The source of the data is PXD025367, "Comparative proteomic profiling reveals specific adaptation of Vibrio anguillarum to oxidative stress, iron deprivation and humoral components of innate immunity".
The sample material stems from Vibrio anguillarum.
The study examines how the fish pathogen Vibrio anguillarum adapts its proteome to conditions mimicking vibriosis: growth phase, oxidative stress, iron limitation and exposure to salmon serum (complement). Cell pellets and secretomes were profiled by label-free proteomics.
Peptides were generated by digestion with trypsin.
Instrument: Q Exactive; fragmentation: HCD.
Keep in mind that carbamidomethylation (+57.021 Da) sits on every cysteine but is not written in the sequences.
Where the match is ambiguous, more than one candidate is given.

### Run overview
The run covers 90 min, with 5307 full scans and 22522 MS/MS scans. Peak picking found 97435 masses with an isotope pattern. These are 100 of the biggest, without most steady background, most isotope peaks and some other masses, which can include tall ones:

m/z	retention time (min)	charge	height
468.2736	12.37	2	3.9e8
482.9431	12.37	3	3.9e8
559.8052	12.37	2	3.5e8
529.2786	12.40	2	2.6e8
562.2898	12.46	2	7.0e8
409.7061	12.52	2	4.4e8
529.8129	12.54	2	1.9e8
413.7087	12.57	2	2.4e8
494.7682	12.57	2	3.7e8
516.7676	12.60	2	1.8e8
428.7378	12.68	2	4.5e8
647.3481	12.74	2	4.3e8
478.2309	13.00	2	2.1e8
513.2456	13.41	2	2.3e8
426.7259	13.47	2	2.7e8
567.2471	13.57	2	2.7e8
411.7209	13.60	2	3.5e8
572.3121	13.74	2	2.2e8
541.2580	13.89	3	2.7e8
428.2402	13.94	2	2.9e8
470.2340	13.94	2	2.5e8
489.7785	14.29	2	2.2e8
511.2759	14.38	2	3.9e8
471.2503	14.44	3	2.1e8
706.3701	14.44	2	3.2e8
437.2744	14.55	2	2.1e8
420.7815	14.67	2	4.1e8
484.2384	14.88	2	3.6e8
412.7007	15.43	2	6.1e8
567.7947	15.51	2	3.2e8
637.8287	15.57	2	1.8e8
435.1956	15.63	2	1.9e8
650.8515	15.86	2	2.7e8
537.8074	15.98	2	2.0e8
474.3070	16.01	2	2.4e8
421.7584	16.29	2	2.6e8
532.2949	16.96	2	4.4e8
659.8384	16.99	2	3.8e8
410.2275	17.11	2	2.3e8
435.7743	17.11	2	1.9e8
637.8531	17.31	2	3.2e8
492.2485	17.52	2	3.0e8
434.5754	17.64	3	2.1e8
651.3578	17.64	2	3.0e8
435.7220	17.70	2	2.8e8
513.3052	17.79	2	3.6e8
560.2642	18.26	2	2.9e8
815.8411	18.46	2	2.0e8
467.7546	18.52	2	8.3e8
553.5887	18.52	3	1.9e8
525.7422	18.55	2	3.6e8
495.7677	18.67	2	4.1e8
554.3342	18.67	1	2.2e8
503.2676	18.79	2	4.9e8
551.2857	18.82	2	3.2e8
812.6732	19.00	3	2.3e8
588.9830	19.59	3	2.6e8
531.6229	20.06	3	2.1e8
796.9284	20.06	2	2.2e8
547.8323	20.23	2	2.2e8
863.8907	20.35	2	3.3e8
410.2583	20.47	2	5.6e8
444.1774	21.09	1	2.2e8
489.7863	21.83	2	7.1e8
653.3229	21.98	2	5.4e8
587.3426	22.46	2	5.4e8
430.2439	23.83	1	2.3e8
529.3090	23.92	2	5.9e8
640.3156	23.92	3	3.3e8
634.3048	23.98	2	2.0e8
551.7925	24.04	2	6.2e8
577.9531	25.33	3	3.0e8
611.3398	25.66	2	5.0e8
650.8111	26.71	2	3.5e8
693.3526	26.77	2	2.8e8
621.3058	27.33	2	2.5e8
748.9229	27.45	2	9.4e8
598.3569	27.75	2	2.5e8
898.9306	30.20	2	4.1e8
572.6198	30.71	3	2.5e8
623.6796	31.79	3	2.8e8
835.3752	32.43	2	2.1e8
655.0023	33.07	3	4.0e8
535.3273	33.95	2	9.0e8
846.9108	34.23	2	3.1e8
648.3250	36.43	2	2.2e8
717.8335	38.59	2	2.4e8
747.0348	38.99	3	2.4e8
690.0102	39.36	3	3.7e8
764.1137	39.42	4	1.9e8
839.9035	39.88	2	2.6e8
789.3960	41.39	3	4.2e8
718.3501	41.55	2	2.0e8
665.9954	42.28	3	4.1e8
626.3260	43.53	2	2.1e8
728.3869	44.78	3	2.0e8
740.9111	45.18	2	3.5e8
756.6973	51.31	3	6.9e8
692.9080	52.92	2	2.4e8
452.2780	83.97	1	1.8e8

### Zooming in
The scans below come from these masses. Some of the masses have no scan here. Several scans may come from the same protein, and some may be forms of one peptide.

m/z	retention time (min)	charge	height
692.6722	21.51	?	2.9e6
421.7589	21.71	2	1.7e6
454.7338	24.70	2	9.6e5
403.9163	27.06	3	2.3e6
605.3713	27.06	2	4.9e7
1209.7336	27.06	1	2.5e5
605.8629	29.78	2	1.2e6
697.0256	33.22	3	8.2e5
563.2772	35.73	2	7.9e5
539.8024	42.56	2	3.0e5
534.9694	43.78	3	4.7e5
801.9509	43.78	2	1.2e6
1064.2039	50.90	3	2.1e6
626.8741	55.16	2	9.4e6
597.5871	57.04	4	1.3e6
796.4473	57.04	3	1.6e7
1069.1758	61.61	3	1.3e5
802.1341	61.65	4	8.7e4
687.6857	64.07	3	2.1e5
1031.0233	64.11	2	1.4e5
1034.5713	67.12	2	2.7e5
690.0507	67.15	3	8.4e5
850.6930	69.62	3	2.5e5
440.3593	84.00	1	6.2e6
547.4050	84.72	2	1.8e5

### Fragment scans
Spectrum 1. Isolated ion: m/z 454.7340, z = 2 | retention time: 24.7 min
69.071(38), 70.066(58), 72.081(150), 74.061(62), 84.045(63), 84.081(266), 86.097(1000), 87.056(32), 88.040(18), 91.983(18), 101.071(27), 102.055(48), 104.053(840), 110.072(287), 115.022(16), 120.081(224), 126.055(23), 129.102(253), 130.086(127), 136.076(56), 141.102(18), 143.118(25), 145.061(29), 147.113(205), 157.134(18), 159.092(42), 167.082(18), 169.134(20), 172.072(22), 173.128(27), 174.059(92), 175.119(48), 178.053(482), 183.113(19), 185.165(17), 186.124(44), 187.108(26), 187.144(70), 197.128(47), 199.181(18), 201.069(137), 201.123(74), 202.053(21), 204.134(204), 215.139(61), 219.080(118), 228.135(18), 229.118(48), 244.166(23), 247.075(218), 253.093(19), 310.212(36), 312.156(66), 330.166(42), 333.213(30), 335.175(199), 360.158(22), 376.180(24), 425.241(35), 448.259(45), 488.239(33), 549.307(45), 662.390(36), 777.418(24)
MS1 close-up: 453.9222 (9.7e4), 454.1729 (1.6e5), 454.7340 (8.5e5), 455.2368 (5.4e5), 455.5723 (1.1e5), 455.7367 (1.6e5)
Assigned peaks:
86.10 → imm(L/I)
104.05 → imm(M)
84.08 → imm(K-NH3)
129.10 → y1-H2O
247.08 → b2
147.11 → y1
204.13 → y2
335.18 → y3
130.09 → y1-NH3
219.08 → a2
201.12 → internal DL-CO
187.14 → internal LT-CO
312.16 → internal DLT-H2O
74.06 → imm(T)
215.14 → internal LT
229.12 → internal DL
197.13 → internal LT-H2O
448.26 → y4
549.31 → y5
186.12 → y2-H2O
330.17 → internal DLT
662.39 → y6
187.11 → y2-NH3
777.42 → y7
360.16 → b3
88.04 → imm(D)
Peptide candidates: {"MDLTIMGK": "very high, 99%"}
Source protein: Gamma-glutamyl phosphate reductase (proA, A0ABD4QSF8)

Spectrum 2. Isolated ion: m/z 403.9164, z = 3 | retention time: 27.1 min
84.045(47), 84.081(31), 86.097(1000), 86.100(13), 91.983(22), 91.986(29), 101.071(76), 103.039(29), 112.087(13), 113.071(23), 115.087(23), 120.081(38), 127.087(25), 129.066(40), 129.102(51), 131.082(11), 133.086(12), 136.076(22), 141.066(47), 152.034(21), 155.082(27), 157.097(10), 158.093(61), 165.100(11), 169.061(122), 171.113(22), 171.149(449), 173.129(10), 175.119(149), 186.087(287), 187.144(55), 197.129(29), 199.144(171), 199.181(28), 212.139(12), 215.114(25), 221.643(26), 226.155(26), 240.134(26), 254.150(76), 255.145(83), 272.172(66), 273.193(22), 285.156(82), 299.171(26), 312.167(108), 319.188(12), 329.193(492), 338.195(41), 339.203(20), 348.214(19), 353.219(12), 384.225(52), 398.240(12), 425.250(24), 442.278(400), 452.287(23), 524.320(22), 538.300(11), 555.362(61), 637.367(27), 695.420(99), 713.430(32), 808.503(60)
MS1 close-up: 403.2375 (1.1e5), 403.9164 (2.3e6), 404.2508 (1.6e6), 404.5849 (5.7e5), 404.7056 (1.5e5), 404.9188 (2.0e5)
Assigned peaks:
86.10 → imm(L/I)
329.19 → y3
171.15 → a2
442.28 → y4
186.09 → internal GQ
199.14 → b2
175.12 → y1
312.17 → y3-NH3
695.42 → y7-H2O
255.15 → y2-NH3
285.16 → internal VGQ
101.07 → imm(Q)
272.17 → y2
158.09 → y1-NH3
555.36 → y5
808.50 → y8-H2O
384.23 → b4
129.10 → internal VG-CO
84.05 → imm(Q-NH3)
713.43 → y7
155.08 → internal GP
637.37 → b7-H2O
221.64 → y4 2+
299.17 → internal GQL
127.09 → internal GP-CO
425.25 → y4-NH3
171.11 → internal LG
348.21 → y7-H2O 2+
112.09 → imm(R-NH3)
398.24 → p-NH3 3+
165.10 → y3 2+
157.10 → internal VG
Peptide candidates: {"VVGQLGTILGPR": "very high, 99%"}
Source protein: Large ribosomal subunit protein uL1 (rplA, A0A191W0Z2)

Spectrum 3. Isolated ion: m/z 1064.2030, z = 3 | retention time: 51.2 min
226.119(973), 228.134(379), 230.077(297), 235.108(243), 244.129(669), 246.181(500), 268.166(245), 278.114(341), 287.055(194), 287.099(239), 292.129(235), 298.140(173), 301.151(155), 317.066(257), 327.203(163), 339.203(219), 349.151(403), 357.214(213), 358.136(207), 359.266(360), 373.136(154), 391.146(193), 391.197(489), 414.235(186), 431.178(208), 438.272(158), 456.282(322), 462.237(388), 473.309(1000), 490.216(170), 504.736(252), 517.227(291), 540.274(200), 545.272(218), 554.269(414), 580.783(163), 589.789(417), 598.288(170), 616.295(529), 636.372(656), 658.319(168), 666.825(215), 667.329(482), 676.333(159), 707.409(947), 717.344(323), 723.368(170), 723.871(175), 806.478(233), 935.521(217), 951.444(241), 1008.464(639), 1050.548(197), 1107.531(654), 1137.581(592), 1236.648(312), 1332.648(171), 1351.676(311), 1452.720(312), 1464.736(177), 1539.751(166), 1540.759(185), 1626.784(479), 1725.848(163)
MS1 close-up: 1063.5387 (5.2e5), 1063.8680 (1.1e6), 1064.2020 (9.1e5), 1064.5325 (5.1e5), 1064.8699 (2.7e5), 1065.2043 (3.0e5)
Assigned peaks: no ion series assigned
Peptide candidates: unknown
Several fragments fit a peptide of similar m/z: GTDKDVTSFGVAATLVSSTDVSDEVAYNLVK (3+), giving y2 246.18, y3 359.27, y4 473.31, b5 517.23, b6 616.30, y5 636.37, y6 707.41, b7 717.34, y7 806.48, y8 935.52, b9 951.44, b10 1008.46, y9 1050.55, b11 1107.53, y10 1137.58, y11 1236.65, y12 1351.68, y13 1452.72, y14 1539.75, y15 1626.78, y16 1725.85

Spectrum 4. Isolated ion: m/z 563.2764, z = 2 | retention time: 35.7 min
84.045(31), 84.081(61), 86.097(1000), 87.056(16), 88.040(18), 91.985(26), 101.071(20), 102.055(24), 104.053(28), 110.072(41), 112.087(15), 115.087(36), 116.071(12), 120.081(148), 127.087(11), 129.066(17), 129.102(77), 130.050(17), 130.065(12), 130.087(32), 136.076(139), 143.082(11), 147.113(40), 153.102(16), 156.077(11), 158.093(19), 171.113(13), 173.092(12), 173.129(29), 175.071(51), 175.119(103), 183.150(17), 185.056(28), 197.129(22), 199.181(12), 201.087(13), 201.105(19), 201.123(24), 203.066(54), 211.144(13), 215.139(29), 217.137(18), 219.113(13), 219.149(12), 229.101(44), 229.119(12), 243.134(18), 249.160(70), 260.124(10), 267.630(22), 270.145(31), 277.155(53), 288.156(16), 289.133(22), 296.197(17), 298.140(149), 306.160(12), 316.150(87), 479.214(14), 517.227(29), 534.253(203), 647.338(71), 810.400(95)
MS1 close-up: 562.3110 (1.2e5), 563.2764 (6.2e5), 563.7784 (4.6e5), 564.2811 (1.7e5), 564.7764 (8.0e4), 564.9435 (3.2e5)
Assigned peaks:
86.10 → imm(L/I)
534.25 → y4
298.14 → b3-H2O
136.08 → imm(Y)
175.12 → y1
810.40 → y6
316.15 → b3
647.34 → y5
249.16 → internal IY-CO
203.07 → b2
277.16 → internal IY
175.07 → a2
229.10 → internal PM
173.13 → internal SI-CO
517.23 → y4-NH3
185.06 → b2-H2O
104.05 → imm(M)
201.12 → internal SI
267.63 → y4 2+
289.13 → y2-NH3
158.09 → y1-NH3
201.11 → internal PM-CO
88.04 → a1
183.15 → internal IP-CO
288.16 → a3
112.09 → imm(R-NH3)
479.21 → b4
211.14 → internal IP
306.16 → y2
Peptide candidates: {"DSIYIPMMR": "very high, 99%"}
Source protein: GTPase Der (der, A0AAW4ADF3)

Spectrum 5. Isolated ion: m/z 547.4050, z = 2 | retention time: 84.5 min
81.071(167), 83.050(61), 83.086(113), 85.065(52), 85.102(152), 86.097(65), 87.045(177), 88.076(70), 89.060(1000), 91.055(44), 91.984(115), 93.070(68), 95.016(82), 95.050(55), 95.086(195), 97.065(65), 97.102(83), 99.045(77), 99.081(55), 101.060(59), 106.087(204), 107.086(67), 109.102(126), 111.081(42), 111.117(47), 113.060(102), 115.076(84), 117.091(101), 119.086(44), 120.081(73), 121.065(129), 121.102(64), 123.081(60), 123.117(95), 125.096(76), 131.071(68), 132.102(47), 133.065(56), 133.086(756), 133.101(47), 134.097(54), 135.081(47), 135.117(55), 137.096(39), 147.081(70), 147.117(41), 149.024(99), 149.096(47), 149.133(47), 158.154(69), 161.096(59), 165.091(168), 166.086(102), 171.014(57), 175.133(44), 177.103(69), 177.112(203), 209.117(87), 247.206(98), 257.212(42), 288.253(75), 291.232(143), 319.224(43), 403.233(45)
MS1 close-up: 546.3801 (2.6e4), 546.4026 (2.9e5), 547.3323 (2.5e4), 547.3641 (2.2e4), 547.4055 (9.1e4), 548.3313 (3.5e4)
Assigned peaks: no ion series assigned
Peptide candidates: unidentified

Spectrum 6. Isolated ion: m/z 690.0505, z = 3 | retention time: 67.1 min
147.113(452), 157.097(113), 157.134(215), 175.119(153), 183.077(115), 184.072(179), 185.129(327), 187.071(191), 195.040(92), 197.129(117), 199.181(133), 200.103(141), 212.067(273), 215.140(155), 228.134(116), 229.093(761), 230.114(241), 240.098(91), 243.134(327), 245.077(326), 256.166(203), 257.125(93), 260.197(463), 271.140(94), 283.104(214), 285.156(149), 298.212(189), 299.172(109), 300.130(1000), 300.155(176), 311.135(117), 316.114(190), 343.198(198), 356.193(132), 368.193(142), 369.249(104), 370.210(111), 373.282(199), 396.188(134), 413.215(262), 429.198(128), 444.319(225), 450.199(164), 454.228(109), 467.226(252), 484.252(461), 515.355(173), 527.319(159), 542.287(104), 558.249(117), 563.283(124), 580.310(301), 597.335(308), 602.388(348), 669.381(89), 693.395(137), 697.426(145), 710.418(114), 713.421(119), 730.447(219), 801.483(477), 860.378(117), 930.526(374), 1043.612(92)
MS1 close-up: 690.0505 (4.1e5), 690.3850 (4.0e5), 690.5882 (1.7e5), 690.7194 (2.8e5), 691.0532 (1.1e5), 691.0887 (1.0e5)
Assigned peaks:
300.13 → b3
229.09 → b2
801.48 → y8
260.20 → y2
484.25 → b5
147.11 → y1
930.53 → y9
602.39 → y6
243.13 → internal EL
185.13 → internal AL
245.08 → internal DE
597.34 → b6
580.31 → b6-NH3
212.07 → b2-NH3
413.22 → b4
467.23 → b5-NH3
230.11 → internal SAA
444.32 → y4
730.45 → y7
157.13 → internal AL-CO
283.10 → b3-NH3
256.17 → internal ALA
373.28 → y3
343.20 → internal SAAI
187.07 → internal AD
316.11 → internal ADE
298.21 → internal LAI
300.16 → internal IAD
515.36 → y5
215.14 → internal EL-CO
200.10 → internal AQ
693.40 → b7-NH3
396.19 → b4-NH3
429.20 → internal IADE
713.42 → y7-NH3
710.42 → b7
370.21 → internal NALA
299.17 → internal NAL
369.25 → internal ALAI
1043.61 → y10
Peptide candidates: {"NNALAIIADELEAQSAAILK": "very high, 99%"}
Source protein: Gamma-glutamyl phosphate reductase (proA, A0ABD4QSF8)

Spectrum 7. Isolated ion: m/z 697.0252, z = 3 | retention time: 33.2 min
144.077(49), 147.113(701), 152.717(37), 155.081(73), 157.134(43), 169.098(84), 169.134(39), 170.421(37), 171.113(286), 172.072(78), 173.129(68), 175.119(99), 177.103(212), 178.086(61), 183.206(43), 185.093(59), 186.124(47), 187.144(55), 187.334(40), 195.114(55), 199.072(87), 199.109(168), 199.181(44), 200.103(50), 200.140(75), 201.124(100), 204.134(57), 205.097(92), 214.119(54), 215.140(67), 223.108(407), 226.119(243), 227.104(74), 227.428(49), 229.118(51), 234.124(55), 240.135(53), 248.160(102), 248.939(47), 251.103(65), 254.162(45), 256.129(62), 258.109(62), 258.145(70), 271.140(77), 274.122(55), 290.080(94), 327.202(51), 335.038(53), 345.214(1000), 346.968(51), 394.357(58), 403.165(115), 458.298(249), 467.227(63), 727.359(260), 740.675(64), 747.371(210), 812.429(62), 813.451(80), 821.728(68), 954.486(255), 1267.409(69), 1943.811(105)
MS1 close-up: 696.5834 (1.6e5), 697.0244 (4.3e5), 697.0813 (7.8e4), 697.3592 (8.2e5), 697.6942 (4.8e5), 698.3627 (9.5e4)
Assigned peaks:
345.21 → y3
147.11 → y1
727.36 → b7
954.49 → b10
458.30 → y4
747.37 → y6
403.17 → internal LCE
248.16 → y2
327.20 → y3-H2O
254.16 → b2
Peptide candidates: {"RPEVMGGIGGFGALCELPTK": "high, 90%"}
Source protein: Phosphoribosylformylglycinamidine cyclo-ligase (purM, A0AAW4B0M0)

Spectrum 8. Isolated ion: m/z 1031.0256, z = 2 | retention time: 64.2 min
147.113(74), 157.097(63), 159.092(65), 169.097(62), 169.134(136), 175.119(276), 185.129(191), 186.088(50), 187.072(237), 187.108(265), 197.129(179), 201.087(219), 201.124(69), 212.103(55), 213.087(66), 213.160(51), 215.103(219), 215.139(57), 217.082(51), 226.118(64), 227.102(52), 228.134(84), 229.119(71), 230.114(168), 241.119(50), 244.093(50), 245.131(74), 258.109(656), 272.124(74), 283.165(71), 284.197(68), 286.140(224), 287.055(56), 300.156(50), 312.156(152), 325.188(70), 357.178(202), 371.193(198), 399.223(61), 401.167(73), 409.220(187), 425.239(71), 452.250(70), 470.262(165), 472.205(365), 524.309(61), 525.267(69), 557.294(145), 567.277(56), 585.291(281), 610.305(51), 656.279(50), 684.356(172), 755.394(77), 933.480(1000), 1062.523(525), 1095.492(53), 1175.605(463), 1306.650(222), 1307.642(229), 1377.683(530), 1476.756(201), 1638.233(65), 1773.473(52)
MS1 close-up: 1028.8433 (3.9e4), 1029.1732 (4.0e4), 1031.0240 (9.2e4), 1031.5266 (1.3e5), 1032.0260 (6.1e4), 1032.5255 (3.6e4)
Assigned peaks:
933.48 → y8
258.11 → internal GEA
1377.68 → y12
1062.52 → y9
1175.61 → y10
472.21 → b5
585.29 → b6
175.12 → y1
187.11 → a2
187.07 → internal GE
1307.64 → y11 isotope
286.14 → internal VGE
1306.65 → y11
215.10 → b2
201.09 → internal EA
357.18 → internal VGEA
1476.76 → y13
371.19 → internal GEAL
185.13 → internal AL
409.22 → y3
197.13 → internal PV
684.36 → b7
557.29 → a6
169.13 → internal PV-CO
228.13 → internal VQ
755.39 → b8
245.13 → internal ML
272.12 → b3
401.17 → b4
325.19 → internal PVQ
525.27 → internal PVQAE
284.20 → internal ALV
157.10 → internal VG
567.28 → b6-H2O
227.10 → internal EP
213.16 → internal LV
Peptide candidates: {"DVGEALVAMLEPVQAEYAR": "very high, 99%"}
Source protein: Tryptophan--tRNA ligase (trpS, A0ABR9Z830)

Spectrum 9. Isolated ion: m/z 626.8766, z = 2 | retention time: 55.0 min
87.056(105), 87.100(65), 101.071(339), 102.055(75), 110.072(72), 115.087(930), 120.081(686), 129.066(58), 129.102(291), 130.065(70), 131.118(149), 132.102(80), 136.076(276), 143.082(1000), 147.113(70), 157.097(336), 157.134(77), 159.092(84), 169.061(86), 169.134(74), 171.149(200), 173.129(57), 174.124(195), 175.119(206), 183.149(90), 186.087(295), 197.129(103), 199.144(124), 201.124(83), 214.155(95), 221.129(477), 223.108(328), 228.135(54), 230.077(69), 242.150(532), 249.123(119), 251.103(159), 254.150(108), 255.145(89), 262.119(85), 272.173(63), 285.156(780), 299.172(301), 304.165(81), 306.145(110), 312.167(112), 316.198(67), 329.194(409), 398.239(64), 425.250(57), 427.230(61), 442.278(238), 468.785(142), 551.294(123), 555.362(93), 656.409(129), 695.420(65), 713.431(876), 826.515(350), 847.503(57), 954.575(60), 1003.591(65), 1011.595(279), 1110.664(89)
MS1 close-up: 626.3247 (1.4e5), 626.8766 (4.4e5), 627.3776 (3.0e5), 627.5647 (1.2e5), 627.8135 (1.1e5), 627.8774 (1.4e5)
Compared with scan 2, this peptide measures about 43.01 Da heavier. Recurring here: scan 2's y1, y2, y3, y4, y5 and y7. Moved by the same mass: that scan's b2 to 242.15, b4 to 427.23.
Assigned peaks:
143.08 → b1
115.09 → a1
713.43 → y7
285.16 → internal VGQ
242.15 → b2
329.19 → y3
826.52 → y8
101.07 → imm(Q)
157.10 → internal VG
299.17 → b3
186.09 → internal GQ
129.10 → internal VG-CO
1011.60 → y10
442.28 → y4
175.12 → y1
468.79 → y9-H2O 2+
656.41 → y6
312.17 → y3-NH3
214.16 → a2
555.36 → y5
255.15 → y2-NH3
1110.66 → y11
695.42 → y7-H2O
398.24 → internal VGQL
272.17 → y2
427.23 → b4
954.58 → y9
425.25 → y4-NH3
Peptide candidates: {"[Carbamyl]-VVGQLGTILGPR": "high, 90%"}
Source protein: Large ribosomal subunit protein uL1 (rplA, A0A191W0Z2)

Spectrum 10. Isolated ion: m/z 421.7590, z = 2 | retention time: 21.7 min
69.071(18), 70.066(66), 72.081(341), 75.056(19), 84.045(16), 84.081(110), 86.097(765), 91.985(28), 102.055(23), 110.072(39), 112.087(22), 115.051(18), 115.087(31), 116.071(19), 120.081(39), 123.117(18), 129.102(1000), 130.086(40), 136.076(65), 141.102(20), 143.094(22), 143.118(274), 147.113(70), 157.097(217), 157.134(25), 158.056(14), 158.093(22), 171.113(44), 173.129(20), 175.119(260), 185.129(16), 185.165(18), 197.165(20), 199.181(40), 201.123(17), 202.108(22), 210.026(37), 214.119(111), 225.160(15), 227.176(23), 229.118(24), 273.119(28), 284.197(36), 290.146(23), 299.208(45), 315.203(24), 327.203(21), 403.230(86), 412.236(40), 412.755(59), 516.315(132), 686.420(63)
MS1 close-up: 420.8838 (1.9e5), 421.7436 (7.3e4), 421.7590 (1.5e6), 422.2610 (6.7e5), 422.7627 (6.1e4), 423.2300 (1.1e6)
Assigned peaks:
129.10 → a2
86.10 → imm(L/I)
72.08 → imm(V)
143.12 → internal GI-CO
175.12 → y1
157.10 → b2
516.32 → y4
214.12 → b3
403.23 → y3
686.42 → y6
412.76 → p-H2O 2+
299.21 → a4
171.11 → internal GI
199.18 → internal IL-CO
284.20 → internal GIL
273.12 → y2-NH3
229.12 → internal ID
315.20 → y5 2+
290.15 → y2
227.18 → internal IL
112.09 → imm(R-NH3)
158.09 → y1-NH3
327.20 → b4
201.12 → internal ID-CO
Peptide candidates: {"GVGILIDR": "high, 90%"}
Source protein: GTPase Der (der, A0AAW4ADF3)

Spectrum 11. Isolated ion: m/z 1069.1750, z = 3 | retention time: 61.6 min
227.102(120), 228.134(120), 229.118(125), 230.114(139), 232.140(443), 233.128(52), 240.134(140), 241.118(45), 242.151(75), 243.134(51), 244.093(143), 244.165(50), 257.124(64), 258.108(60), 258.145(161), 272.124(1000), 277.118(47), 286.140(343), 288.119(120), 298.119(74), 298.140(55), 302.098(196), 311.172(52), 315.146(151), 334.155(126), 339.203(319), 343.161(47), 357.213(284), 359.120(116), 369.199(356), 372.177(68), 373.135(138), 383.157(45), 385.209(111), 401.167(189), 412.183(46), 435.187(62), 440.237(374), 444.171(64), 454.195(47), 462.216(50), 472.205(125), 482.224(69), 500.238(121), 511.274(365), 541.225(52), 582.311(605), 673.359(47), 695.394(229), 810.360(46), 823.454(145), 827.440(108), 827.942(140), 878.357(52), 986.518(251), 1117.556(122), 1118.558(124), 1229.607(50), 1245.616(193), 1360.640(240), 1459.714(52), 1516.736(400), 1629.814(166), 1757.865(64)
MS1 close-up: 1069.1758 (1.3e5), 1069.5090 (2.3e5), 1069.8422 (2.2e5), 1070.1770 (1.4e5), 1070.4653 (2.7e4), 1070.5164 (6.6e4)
Assigned peaks:
272.12 → b3
582.31 → y6
232.14 → y2
1516.74 → y14
440.24 → y4
511.27 → y5
369.20 → y3
286.14 → internal DGI
357.21 → a4
986.52 → y9
1360.64 → y12
695.39 → y7
302.10 → internal DAD
1245.62 → y11
401.17 → internal DGID
1629.81 → y15
315.15 → internal WQ
823.45 → y8
244.09 → internal DQ
230.11 → internal AAS
373.14 → internal DADA
334.16 → internal FW
229.12 → internal ID
1118.56 → y10 isotope
1117.56 → y10
500.24 → b5
288.12 → internal SAE
385.21 → b4
242.15 → internal QL
482.22 → b5-H2O
1757.87 → y16
435.19 → internal SAEF
258.11 → internal ADA
1459.71 → y13
462.22 → internal FWQ
343.16 → internal VDQ
277.12 → internal EF
810.36 → b9-H2O
Peptide candidates: {"VDGIDADAASAEFWQLGVDQMYQIAAAHGR": "very high, 99%"}
Source protein: GTPase Der (der, A0AAW4ADF3)

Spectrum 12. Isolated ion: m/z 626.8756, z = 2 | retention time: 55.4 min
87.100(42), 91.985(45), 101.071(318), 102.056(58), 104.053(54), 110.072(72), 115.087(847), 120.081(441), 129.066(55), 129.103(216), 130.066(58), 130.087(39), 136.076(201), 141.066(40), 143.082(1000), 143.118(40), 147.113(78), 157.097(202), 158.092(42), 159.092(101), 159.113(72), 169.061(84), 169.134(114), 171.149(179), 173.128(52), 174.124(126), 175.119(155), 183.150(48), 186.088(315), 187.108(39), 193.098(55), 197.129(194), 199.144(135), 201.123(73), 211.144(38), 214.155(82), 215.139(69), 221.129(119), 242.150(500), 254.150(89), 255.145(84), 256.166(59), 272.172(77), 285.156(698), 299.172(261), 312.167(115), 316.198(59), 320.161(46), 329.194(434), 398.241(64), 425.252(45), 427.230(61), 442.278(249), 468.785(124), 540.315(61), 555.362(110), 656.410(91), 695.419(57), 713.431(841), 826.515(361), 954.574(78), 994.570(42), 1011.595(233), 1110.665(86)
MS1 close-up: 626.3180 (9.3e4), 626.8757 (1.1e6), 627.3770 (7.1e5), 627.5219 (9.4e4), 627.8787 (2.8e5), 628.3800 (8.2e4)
The same precursor as scan 9 and at about the same time. Recurring here: that scan's y4, y5, y6, y7, y8, y9, y10 and y11.
Assigned peaks:
143.08 → b1
115.09 → a1
713.43 → y7
285.16 → internal VGQ
242.15 → b2
329.19 → y3
826.52 → y8
101.07 → imm(Q)
186.09 → internal GQ
299.17 → b3
442.28 → y4
1011.60 → y10
129.10 → internal VG-CO
157.10 → internal VG
197.13 → internal TI-H2O
175.12 → y1
468.79 → y9-H2O 2+
312.17 → y3-NH3
555.36 → y5
656.41 → y6
1110.67 → y11
255.15 → y2-NH3
214.16 → a2
954.57 → y9
272.17 → y2
215.14 → internal TI
398.24 → internal VGQL
427.23 → b4
540.32 → b5
695.42 → y7-H2O
425.25 → y4-NH3
994.57 → y10-NH3
158.09 → y1-NH3
Peptide candidates: {"[Carbamyl]-VVGQLGTILGPR": "high, 85%"}
Source protein: Large ribosomal subunit protein uL1 (rplA, A0A191W0Z2)

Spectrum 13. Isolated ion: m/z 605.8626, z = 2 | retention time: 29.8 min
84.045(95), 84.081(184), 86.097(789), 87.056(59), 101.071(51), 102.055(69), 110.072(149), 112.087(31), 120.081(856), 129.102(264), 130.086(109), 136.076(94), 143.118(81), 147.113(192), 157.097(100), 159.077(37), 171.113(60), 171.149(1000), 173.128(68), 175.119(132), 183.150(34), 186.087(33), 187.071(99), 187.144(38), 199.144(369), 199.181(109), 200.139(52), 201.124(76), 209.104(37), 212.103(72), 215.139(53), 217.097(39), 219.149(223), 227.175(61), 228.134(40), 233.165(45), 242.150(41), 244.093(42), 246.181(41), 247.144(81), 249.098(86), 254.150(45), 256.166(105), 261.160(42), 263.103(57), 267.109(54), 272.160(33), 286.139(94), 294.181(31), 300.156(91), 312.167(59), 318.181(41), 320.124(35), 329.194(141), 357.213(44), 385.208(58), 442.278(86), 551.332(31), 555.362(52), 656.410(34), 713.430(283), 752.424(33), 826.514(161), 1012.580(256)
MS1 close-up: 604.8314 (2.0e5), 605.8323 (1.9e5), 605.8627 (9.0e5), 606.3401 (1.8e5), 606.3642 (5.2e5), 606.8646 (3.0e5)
Compared with scan 2, the neutral mass is about 0.98 Da heavier. The peaks in common include that scan's b2, y1, y3, y4, y5 and y7. Moved by the same mass: that scan's b4 to 385.21.
Assigned peaks:
171.15 → a2
86.10 → imm(L/I)
199.14 → b2
713.43 → y7
129.10 → internal VG-CO
1012.58 → y10
826.51 → y8
329.19 → y3
175.12 → y1
199.18 → internal IL-CO
256.17 → b3
157.10 → internal VG
187.07 → internal GQ[Deamidated]
286.14 → internal VGQ[Deamidated]
300.16 → internal GQ[Deamidated]L
442.28 → y4
143.12 → internal LG-CO
227.18 → internal IL
171.11 → internal LG
312.17 → y3-NH3
385.21 → b4
215.14 → internal TI
555.36 → y5
254.15 → internal LGT-H2O
357.21 → a4
187.14 → internal TI-CO
159.08 → internal GT
656.41 → y6
272.16 → internal LGT
752.42 → b8-NH3
112.09 → imm(R-NH3)
Peptide candidates: {"VVGQ[Deamidated]LGTILGPR": "very high, 99%"}
Source protein: Large ribosomal subunit protein uL1 (rplA, A0A191W0Z2)

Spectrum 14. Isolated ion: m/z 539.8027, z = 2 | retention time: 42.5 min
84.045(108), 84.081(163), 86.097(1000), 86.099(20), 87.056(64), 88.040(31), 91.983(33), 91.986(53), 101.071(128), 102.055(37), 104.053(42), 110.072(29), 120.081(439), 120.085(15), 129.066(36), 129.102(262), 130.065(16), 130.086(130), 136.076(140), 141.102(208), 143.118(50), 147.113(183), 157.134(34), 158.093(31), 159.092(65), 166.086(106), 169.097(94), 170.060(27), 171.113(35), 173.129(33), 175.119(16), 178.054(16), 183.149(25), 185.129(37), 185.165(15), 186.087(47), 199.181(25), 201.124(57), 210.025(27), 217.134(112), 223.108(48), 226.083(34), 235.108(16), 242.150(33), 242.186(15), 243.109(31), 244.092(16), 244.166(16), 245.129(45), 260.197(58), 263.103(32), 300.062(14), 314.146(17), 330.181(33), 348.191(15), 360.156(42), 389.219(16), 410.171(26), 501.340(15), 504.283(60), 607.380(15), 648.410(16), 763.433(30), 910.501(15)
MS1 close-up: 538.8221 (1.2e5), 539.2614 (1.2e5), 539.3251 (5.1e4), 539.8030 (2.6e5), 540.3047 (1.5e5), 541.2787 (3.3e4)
Assigned peaks:
86.10 → imm(L/I)
120.08 → imm(F)
129.10 → y1-H2O
141.10 → a2
147.11 → y1
84.08 → imm(K-NH3)
130.09 → y1-NH3
101.07 → imm(Q)
217.13 → internal PF-CO
84.05 → imm(Q-NH3)
169.10 → b2
504.28 → y8 2+
260.20 → y2
245.13 → internal PF
360.16 → internal PFD
242.15 → internal LQ
263.10 → internal FD
88.04 → imm(D)
763.43 → y6
410.17 → internal FDF
648.41 → y5
235.11 → internal FD-CO
389.22 → internal FLQ
501.34 → y4
242.19 → y2-H2O
910.50 → y7
Peptide candidates: {"APFDFLQLK": "very high, 99%"}
Source protein: Alpha,alpha-phosphotrehalase (treC, A0A289GAD0)

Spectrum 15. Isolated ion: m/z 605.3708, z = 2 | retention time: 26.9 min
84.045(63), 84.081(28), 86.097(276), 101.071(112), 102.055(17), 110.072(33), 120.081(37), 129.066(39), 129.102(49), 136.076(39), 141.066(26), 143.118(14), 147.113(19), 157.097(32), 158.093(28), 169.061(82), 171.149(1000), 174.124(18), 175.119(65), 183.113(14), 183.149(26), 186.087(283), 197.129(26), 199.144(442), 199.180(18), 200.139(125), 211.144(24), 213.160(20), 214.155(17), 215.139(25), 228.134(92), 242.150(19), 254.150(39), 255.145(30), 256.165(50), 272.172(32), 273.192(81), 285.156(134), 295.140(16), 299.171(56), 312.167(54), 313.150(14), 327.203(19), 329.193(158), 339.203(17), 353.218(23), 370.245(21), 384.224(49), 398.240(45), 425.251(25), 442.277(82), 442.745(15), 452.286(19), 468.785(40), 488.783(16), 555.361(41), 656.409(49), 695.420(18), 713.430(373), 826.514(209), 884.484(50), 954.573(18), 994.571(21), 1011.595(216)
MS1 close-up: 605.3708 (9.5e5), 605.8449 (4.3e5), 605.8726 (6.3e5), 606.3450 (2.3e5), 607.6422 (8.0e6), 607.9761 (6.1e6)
The same neutral mass as scan 2, at another charge and at about the same time. Recurring here: scan 2's b2, b4, y1, y2, y3, y4, y5 and y7.
Assigned peaks:
171.15 → a2
199.14 → b2
713.43 → y7
186.09 → internal GQ
86.10 → imm(L/I)
1011.60 → y10
826.51 → y8
329.19 → y3
285.16 → internal VGQ
101.07 → imm(Q)
442.28 → y4
175.12 → y1
84.05 → imm(Q-NH3)
299.17 → internal GQL
312.17 → y3-NH3
256.17 → b3
129.10 → internal VG-CO
656.41 → y6
384.22 → b4
398.24 → internal VGQL
555.36 → y5
468.79 → y9-H2O 2+
157.10 → internal VG
272.17 → y2
255.15 → y2-NH3
158.09 → y1-NH3
197.13 → internal TI-H2O
425.25 → y4-NH3
215.14 → internal TI
994.57 → y10-NH3
242.15 → internal QL
695.42 → y7-H2O
954.57 → y9
214.16 → internal QL-CO
Peptide candidates: {"VVGQLGTILGPR": "very high, 99%"}
Source protein: Large ribosomal subunit protein uL1 (rplA, A0A191W0Z2)

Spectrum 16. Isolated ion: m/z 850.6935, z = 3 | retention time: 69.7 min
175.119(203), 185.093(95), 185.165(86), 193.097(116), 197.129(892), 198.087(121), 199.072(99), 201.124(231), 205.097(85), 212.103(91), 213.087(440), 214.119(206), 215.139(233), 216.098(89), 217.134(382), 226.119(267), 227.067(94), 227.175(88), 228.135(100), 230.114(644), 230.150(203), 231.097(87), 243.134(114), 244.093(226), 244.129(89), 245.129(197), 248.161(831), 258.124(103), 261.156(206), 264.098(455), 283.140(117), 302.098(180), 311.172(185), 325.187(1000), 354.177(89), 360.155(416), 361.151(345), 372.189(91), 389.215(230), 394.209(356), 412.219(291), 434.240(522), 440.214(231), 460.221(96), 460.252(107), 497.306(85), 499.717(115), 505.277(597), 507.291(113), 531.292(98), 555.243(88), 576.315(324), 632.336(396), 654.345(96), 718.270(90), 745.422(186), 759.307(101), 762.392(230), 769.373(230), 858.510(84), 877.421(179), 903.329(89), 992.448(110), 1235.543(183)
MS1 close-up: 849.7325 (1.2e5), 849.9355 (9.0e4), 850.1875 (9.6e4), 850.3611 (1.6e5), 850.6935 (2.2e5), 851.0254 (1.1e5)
Assigned peaks: no ion series assigned
Peptide candidates: no confident match

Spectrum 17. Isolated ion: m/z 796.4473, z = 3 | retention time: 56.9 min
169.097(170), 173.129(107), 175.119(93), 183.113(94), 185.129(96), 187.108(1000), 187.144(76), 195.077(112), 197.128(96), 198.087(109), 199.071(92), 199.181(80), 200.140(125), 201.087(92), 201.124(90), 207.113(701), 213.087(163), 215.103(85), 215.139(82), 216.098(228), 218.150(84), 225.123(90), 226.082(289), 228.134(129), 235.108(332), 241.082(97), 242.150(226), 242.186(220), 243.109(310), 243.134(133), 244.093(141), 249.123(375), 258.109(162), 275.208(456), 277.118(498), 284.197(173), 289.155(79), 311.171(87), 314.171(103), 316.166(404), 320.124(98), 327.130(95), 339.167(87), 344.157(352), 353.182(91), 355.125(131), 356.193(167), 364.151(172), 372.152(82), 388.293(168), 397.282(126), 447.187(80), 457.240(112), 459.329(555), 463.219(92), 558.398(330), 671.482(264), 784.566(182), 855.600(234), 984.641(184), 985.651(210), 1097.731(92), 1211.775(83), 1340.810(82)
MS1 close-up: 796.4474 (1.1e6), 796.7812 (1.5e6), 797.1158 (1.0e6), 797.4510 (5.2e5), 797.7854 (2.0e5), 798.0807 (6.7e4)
Assigned peaks:
187.11 → b2
459.33 → y4
275.21 → y2
316.17 → b3-H2O
344.16 → internal TNQ
558.40 → y5
671.48 → y6
855.60 → y8
985.65 → y9 isotope
984.64 → y9
784.57 → y7
284.20 → internal LVA
364.15 → internal SFE
169.10 → b2-H2O
388.29 → y3
356.19 → internal NQL
397.28 → internal ALLV
457.24 → internal TNQL
314.17 → internal LEA
463.22 → b4
1097.73 → y10
1211.78 → y11
372.15 → internal QEN
1340.81 → y12
Peptide candidates: {"VSFETNQLQENLEALLVALKK": "very high, 99%"}
Source protein: Large ribosomal subunit protein uL1 (rplA, A0A191W0Z2)

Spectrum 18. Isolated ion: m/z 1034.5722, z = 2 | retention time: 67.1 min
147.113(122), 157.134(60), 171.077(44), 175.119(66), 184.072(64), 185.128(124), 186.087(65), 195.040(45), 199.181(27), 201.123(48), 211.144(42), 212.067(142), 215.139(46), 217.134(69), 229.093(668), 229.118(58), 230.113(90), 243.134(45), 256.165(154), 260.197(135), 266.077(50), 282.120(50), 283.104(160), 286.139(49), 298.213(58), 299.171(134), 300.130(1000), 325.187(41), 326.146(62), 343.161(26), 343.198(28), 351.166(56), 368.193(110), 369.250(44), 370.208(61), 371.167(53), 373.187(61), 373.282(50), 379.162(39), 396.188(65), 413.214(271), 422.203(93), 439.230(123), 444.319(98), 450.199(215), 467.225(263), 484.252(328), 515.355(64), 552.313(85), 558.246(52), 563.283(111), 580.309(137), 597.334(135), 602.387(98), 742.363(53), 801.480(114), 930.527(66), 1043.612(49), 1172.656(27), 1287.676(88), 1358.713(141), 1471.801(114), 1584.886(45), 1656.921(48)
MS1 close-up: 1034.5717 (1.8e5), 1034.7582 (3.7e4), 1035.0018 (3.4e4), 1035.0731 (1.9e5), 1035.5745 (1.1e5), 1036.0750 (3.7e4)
The same neutral mass as scan 6, in a different charge state and at about the same time. Shared peaks include that scan's y2, y3, y4, y5, y6, y8, y9 and y10.
Assigned peaks:
300.13 → b3
229.09 → b2
484.25 → b5
413.21 → b4
467.23 → b5-NH3
283.10 → b3-NH3
256.17 → internal ALA
212.07 → b2-NH3
1358.71 → y13
580.31 → b6-NH3
597.33 → b6
260.20 → y2
299.17 → internal NAL
185.13 → internal AL
147.11 → y1
801.48 → y8
1471.80 → y14
444.32 → y4
602.39 → y6
230.11 → internal SAA
1287.68 → y12
930.53 → y9
396.19 → b4-NH3
186.09 → internal NA
515.36 → y5
370.21 → internal NALA
157.13 → internal AL-CO
298.21 → internal LAI
373.28 → y3
282.12 → b3-H2O
1043.61 → y10
215.14 → internal EL-CO
1584.89 → y15
243.13 → internal EL
369.25 → internal ALAI
343.20 → internal SAAI
1172.66 → y11
Peptide candidates: {"NNALAIIADELEAQSAAILK": "very high, 99%"}
Source protein: Gamma-glutamyl phosphate reductase (proA, A0ABD4QSF8)

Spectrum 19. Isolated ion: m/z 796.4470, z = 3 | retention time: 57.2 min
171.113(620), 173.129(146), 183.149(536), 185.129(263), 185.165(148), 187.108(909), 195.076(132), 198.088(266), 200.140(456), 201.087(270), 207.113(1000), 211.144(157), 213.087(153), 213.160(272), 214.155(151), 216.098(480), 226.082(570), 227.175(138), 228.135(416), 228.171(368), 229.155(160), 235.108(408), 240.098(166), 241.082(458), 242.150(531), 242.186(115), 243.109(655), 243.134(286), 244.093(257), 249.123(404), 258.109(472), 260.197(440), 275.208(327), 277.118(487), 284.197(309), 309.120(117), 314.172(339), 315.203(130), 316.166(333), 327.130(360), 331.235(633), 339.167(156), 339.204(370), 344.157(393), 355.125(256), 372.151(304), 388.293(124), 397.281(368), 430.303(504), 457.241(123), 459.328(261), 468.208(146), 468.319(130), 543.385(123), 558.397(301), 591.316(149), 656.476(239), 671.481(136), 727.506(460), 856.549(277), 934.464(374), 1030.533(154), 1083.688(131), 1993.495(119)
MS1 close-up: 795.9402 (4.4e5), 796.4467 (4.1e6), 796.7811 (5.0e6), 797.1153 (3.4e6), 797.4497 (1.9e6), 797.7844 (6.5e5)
The same precursor as scan 17 and at about the same time. Shared peaks include that scan's b2, y2, y3, y4, y5 and y6.
Assigned peaks:
187.11 → b2
316.17 → b3-H2O
275.21 → y2
558.40 → y5
459.33 → y4
671.48 → y6
388.29 → y3
Peptide candidates: {"VSFETNQLQENLEALLVALKK": "high, 90%"}
Source protein: Large ribosomal subunit protein uL1 (rplA, A0A191W0Z2)

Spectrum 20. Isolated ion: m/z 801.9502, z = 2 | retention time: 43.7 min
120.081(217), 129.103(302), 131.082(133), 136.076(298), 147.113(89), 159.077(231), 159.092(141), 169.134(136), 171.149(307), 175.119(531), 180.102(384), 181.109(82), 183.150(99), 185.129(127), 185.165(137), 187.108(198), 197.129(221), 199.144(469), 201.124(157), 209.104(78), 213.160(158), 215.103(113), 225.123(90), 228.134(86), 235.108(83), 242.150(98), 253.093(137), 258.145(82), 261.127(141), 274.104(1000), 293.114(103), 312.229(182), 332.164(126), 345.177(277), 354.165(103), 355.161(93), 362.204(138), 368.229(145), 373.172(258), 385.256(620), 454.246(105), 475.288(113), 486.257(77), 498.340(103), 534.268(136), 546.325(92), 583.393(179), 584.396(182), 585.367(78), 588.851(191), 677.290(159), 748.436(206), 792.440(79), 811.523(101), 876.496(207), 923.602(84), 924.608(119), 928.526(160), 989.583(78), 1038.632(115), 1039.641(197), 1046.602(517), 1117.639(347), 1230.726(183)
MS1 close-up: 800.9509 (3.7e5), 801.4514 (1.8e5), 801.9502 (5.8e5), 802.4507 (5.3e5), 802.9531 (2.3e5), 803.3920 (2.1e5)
Assigned peaks:
274.10 → b3
385.26 → y3
175.12 → y1
1046.60 → y9
1117.64 → y10
136.08 → imm(Y)
345.18 → a4
373.17 → b4
159.08 → b2
876.50 → y7
748.44 → y6
187.11 → internal DV-CO
1230.73 → y11
213.16 → internal VL
201.12 → internal SI
368.23 → y3-NH3
185.17 → internal VL-CO
131.08 → a2
185.13 → internal LA
215.10 → internal DV
498.34 → y4
242.15 → internal LQ
355.16 → b4-H2O
585.37 → y5
989.58 → y8
486.26 → b5
Peptide candidates: {"SADVLAGLQYSIPIR": "very high, 99%"}
Source protein: TIGR04219 family outer membrane beta-barrel protein (EAY07_00065, A0AAW4ATH5)

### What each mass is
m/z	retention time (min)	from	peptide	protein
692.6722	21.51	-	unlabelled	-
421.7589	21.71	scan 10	GVGILIDR	der
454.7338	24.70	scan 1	MDLTIMGK	proA
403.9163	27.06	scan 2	VVGQLGTILGPR	rplA
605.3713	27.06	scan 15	VVGQLGTILGPR	rplA
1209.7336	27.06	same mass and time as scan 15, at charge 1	VVGQLGTILGPR	rplA
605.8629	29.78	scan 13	VVGQ[Deamidated]LGTILGPR	rplA
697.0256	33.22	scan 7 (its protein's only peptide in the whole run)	RPEVMGGIGGFGALCELPTK	purM (rests on one peptide)
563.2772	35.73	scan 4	DSIYIPMMR	der
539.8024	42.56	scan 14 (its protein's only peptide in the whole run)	APFDFLQLK	treC (rests on one peptide)
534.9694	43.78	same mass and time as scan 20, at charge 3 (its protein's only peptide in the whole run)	SADVLAGLQYSIPIR	TIGR04219 family outer membrane beta-barrel protein (A0AAW4ATH5) (rests on one peptide)
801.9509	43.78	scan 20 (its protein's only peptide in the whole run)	SADVLAGLQYSIPIR	TIGR04219 family outer membrane beta-barrel protein (A0AAW4ATH5) (rests on one peptide)
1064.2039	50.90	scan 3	unlabelled	-
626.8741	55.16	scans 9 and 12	[Carbamyl]-VVGQLGTILGPR	rplA
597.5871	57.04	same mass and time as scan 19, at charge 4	VSFETNQLQENLEALLVALKK	rplA
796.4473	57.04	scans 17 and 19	VSFETNQLQENLEALLVALKK	rplA
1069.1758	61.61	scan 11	VDGIDADAASAEFWQLGVDQMYQIAAAHGR	der
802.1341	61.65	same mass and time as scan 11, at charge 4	VDGIDADAASAEFWQLGVDQMYQIAAAHGR	der
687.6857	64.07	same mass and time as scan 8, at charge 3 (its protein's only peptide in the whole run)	DVGEALVAMLEPVQAEYAR	trpS (rests on one peptide)
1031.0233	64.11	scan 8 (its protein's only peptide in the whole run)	DVGEALVAMLEPVQAEYAR	trpS (rests on one peptide)
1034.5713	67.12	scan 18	NNALAIIADELEAQSAAILK	proA
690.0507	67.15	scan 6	NNALAIIADELEAQSAAILK	proA
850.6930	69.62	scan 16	unlabelled	-
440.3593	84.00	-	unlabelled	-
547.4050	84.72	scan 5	unlabelled	-

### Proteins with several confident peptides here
- Scans 1, 6 and 18: 2 peptides of Gamma-glutamyl phosphate reductase (proA, A0ABD4QSF8). These scans cover residues 1-8 and 26-45 of its 416 residues.
- Scans 2, 9, 12, 13, 15, 17 and 19: 2 peptides of Large ribosomal subunit protein uL1 (rplA, A0A191W0Z2). These scans cover residues 123-134 and 178-198 of its 233 residues.
- Scans 4, 10 and 11: 3 peptides of GTPase Der (der, A0AAW4ADF3). These scans cover residues 120-157 and 243-251 of its 495 residues.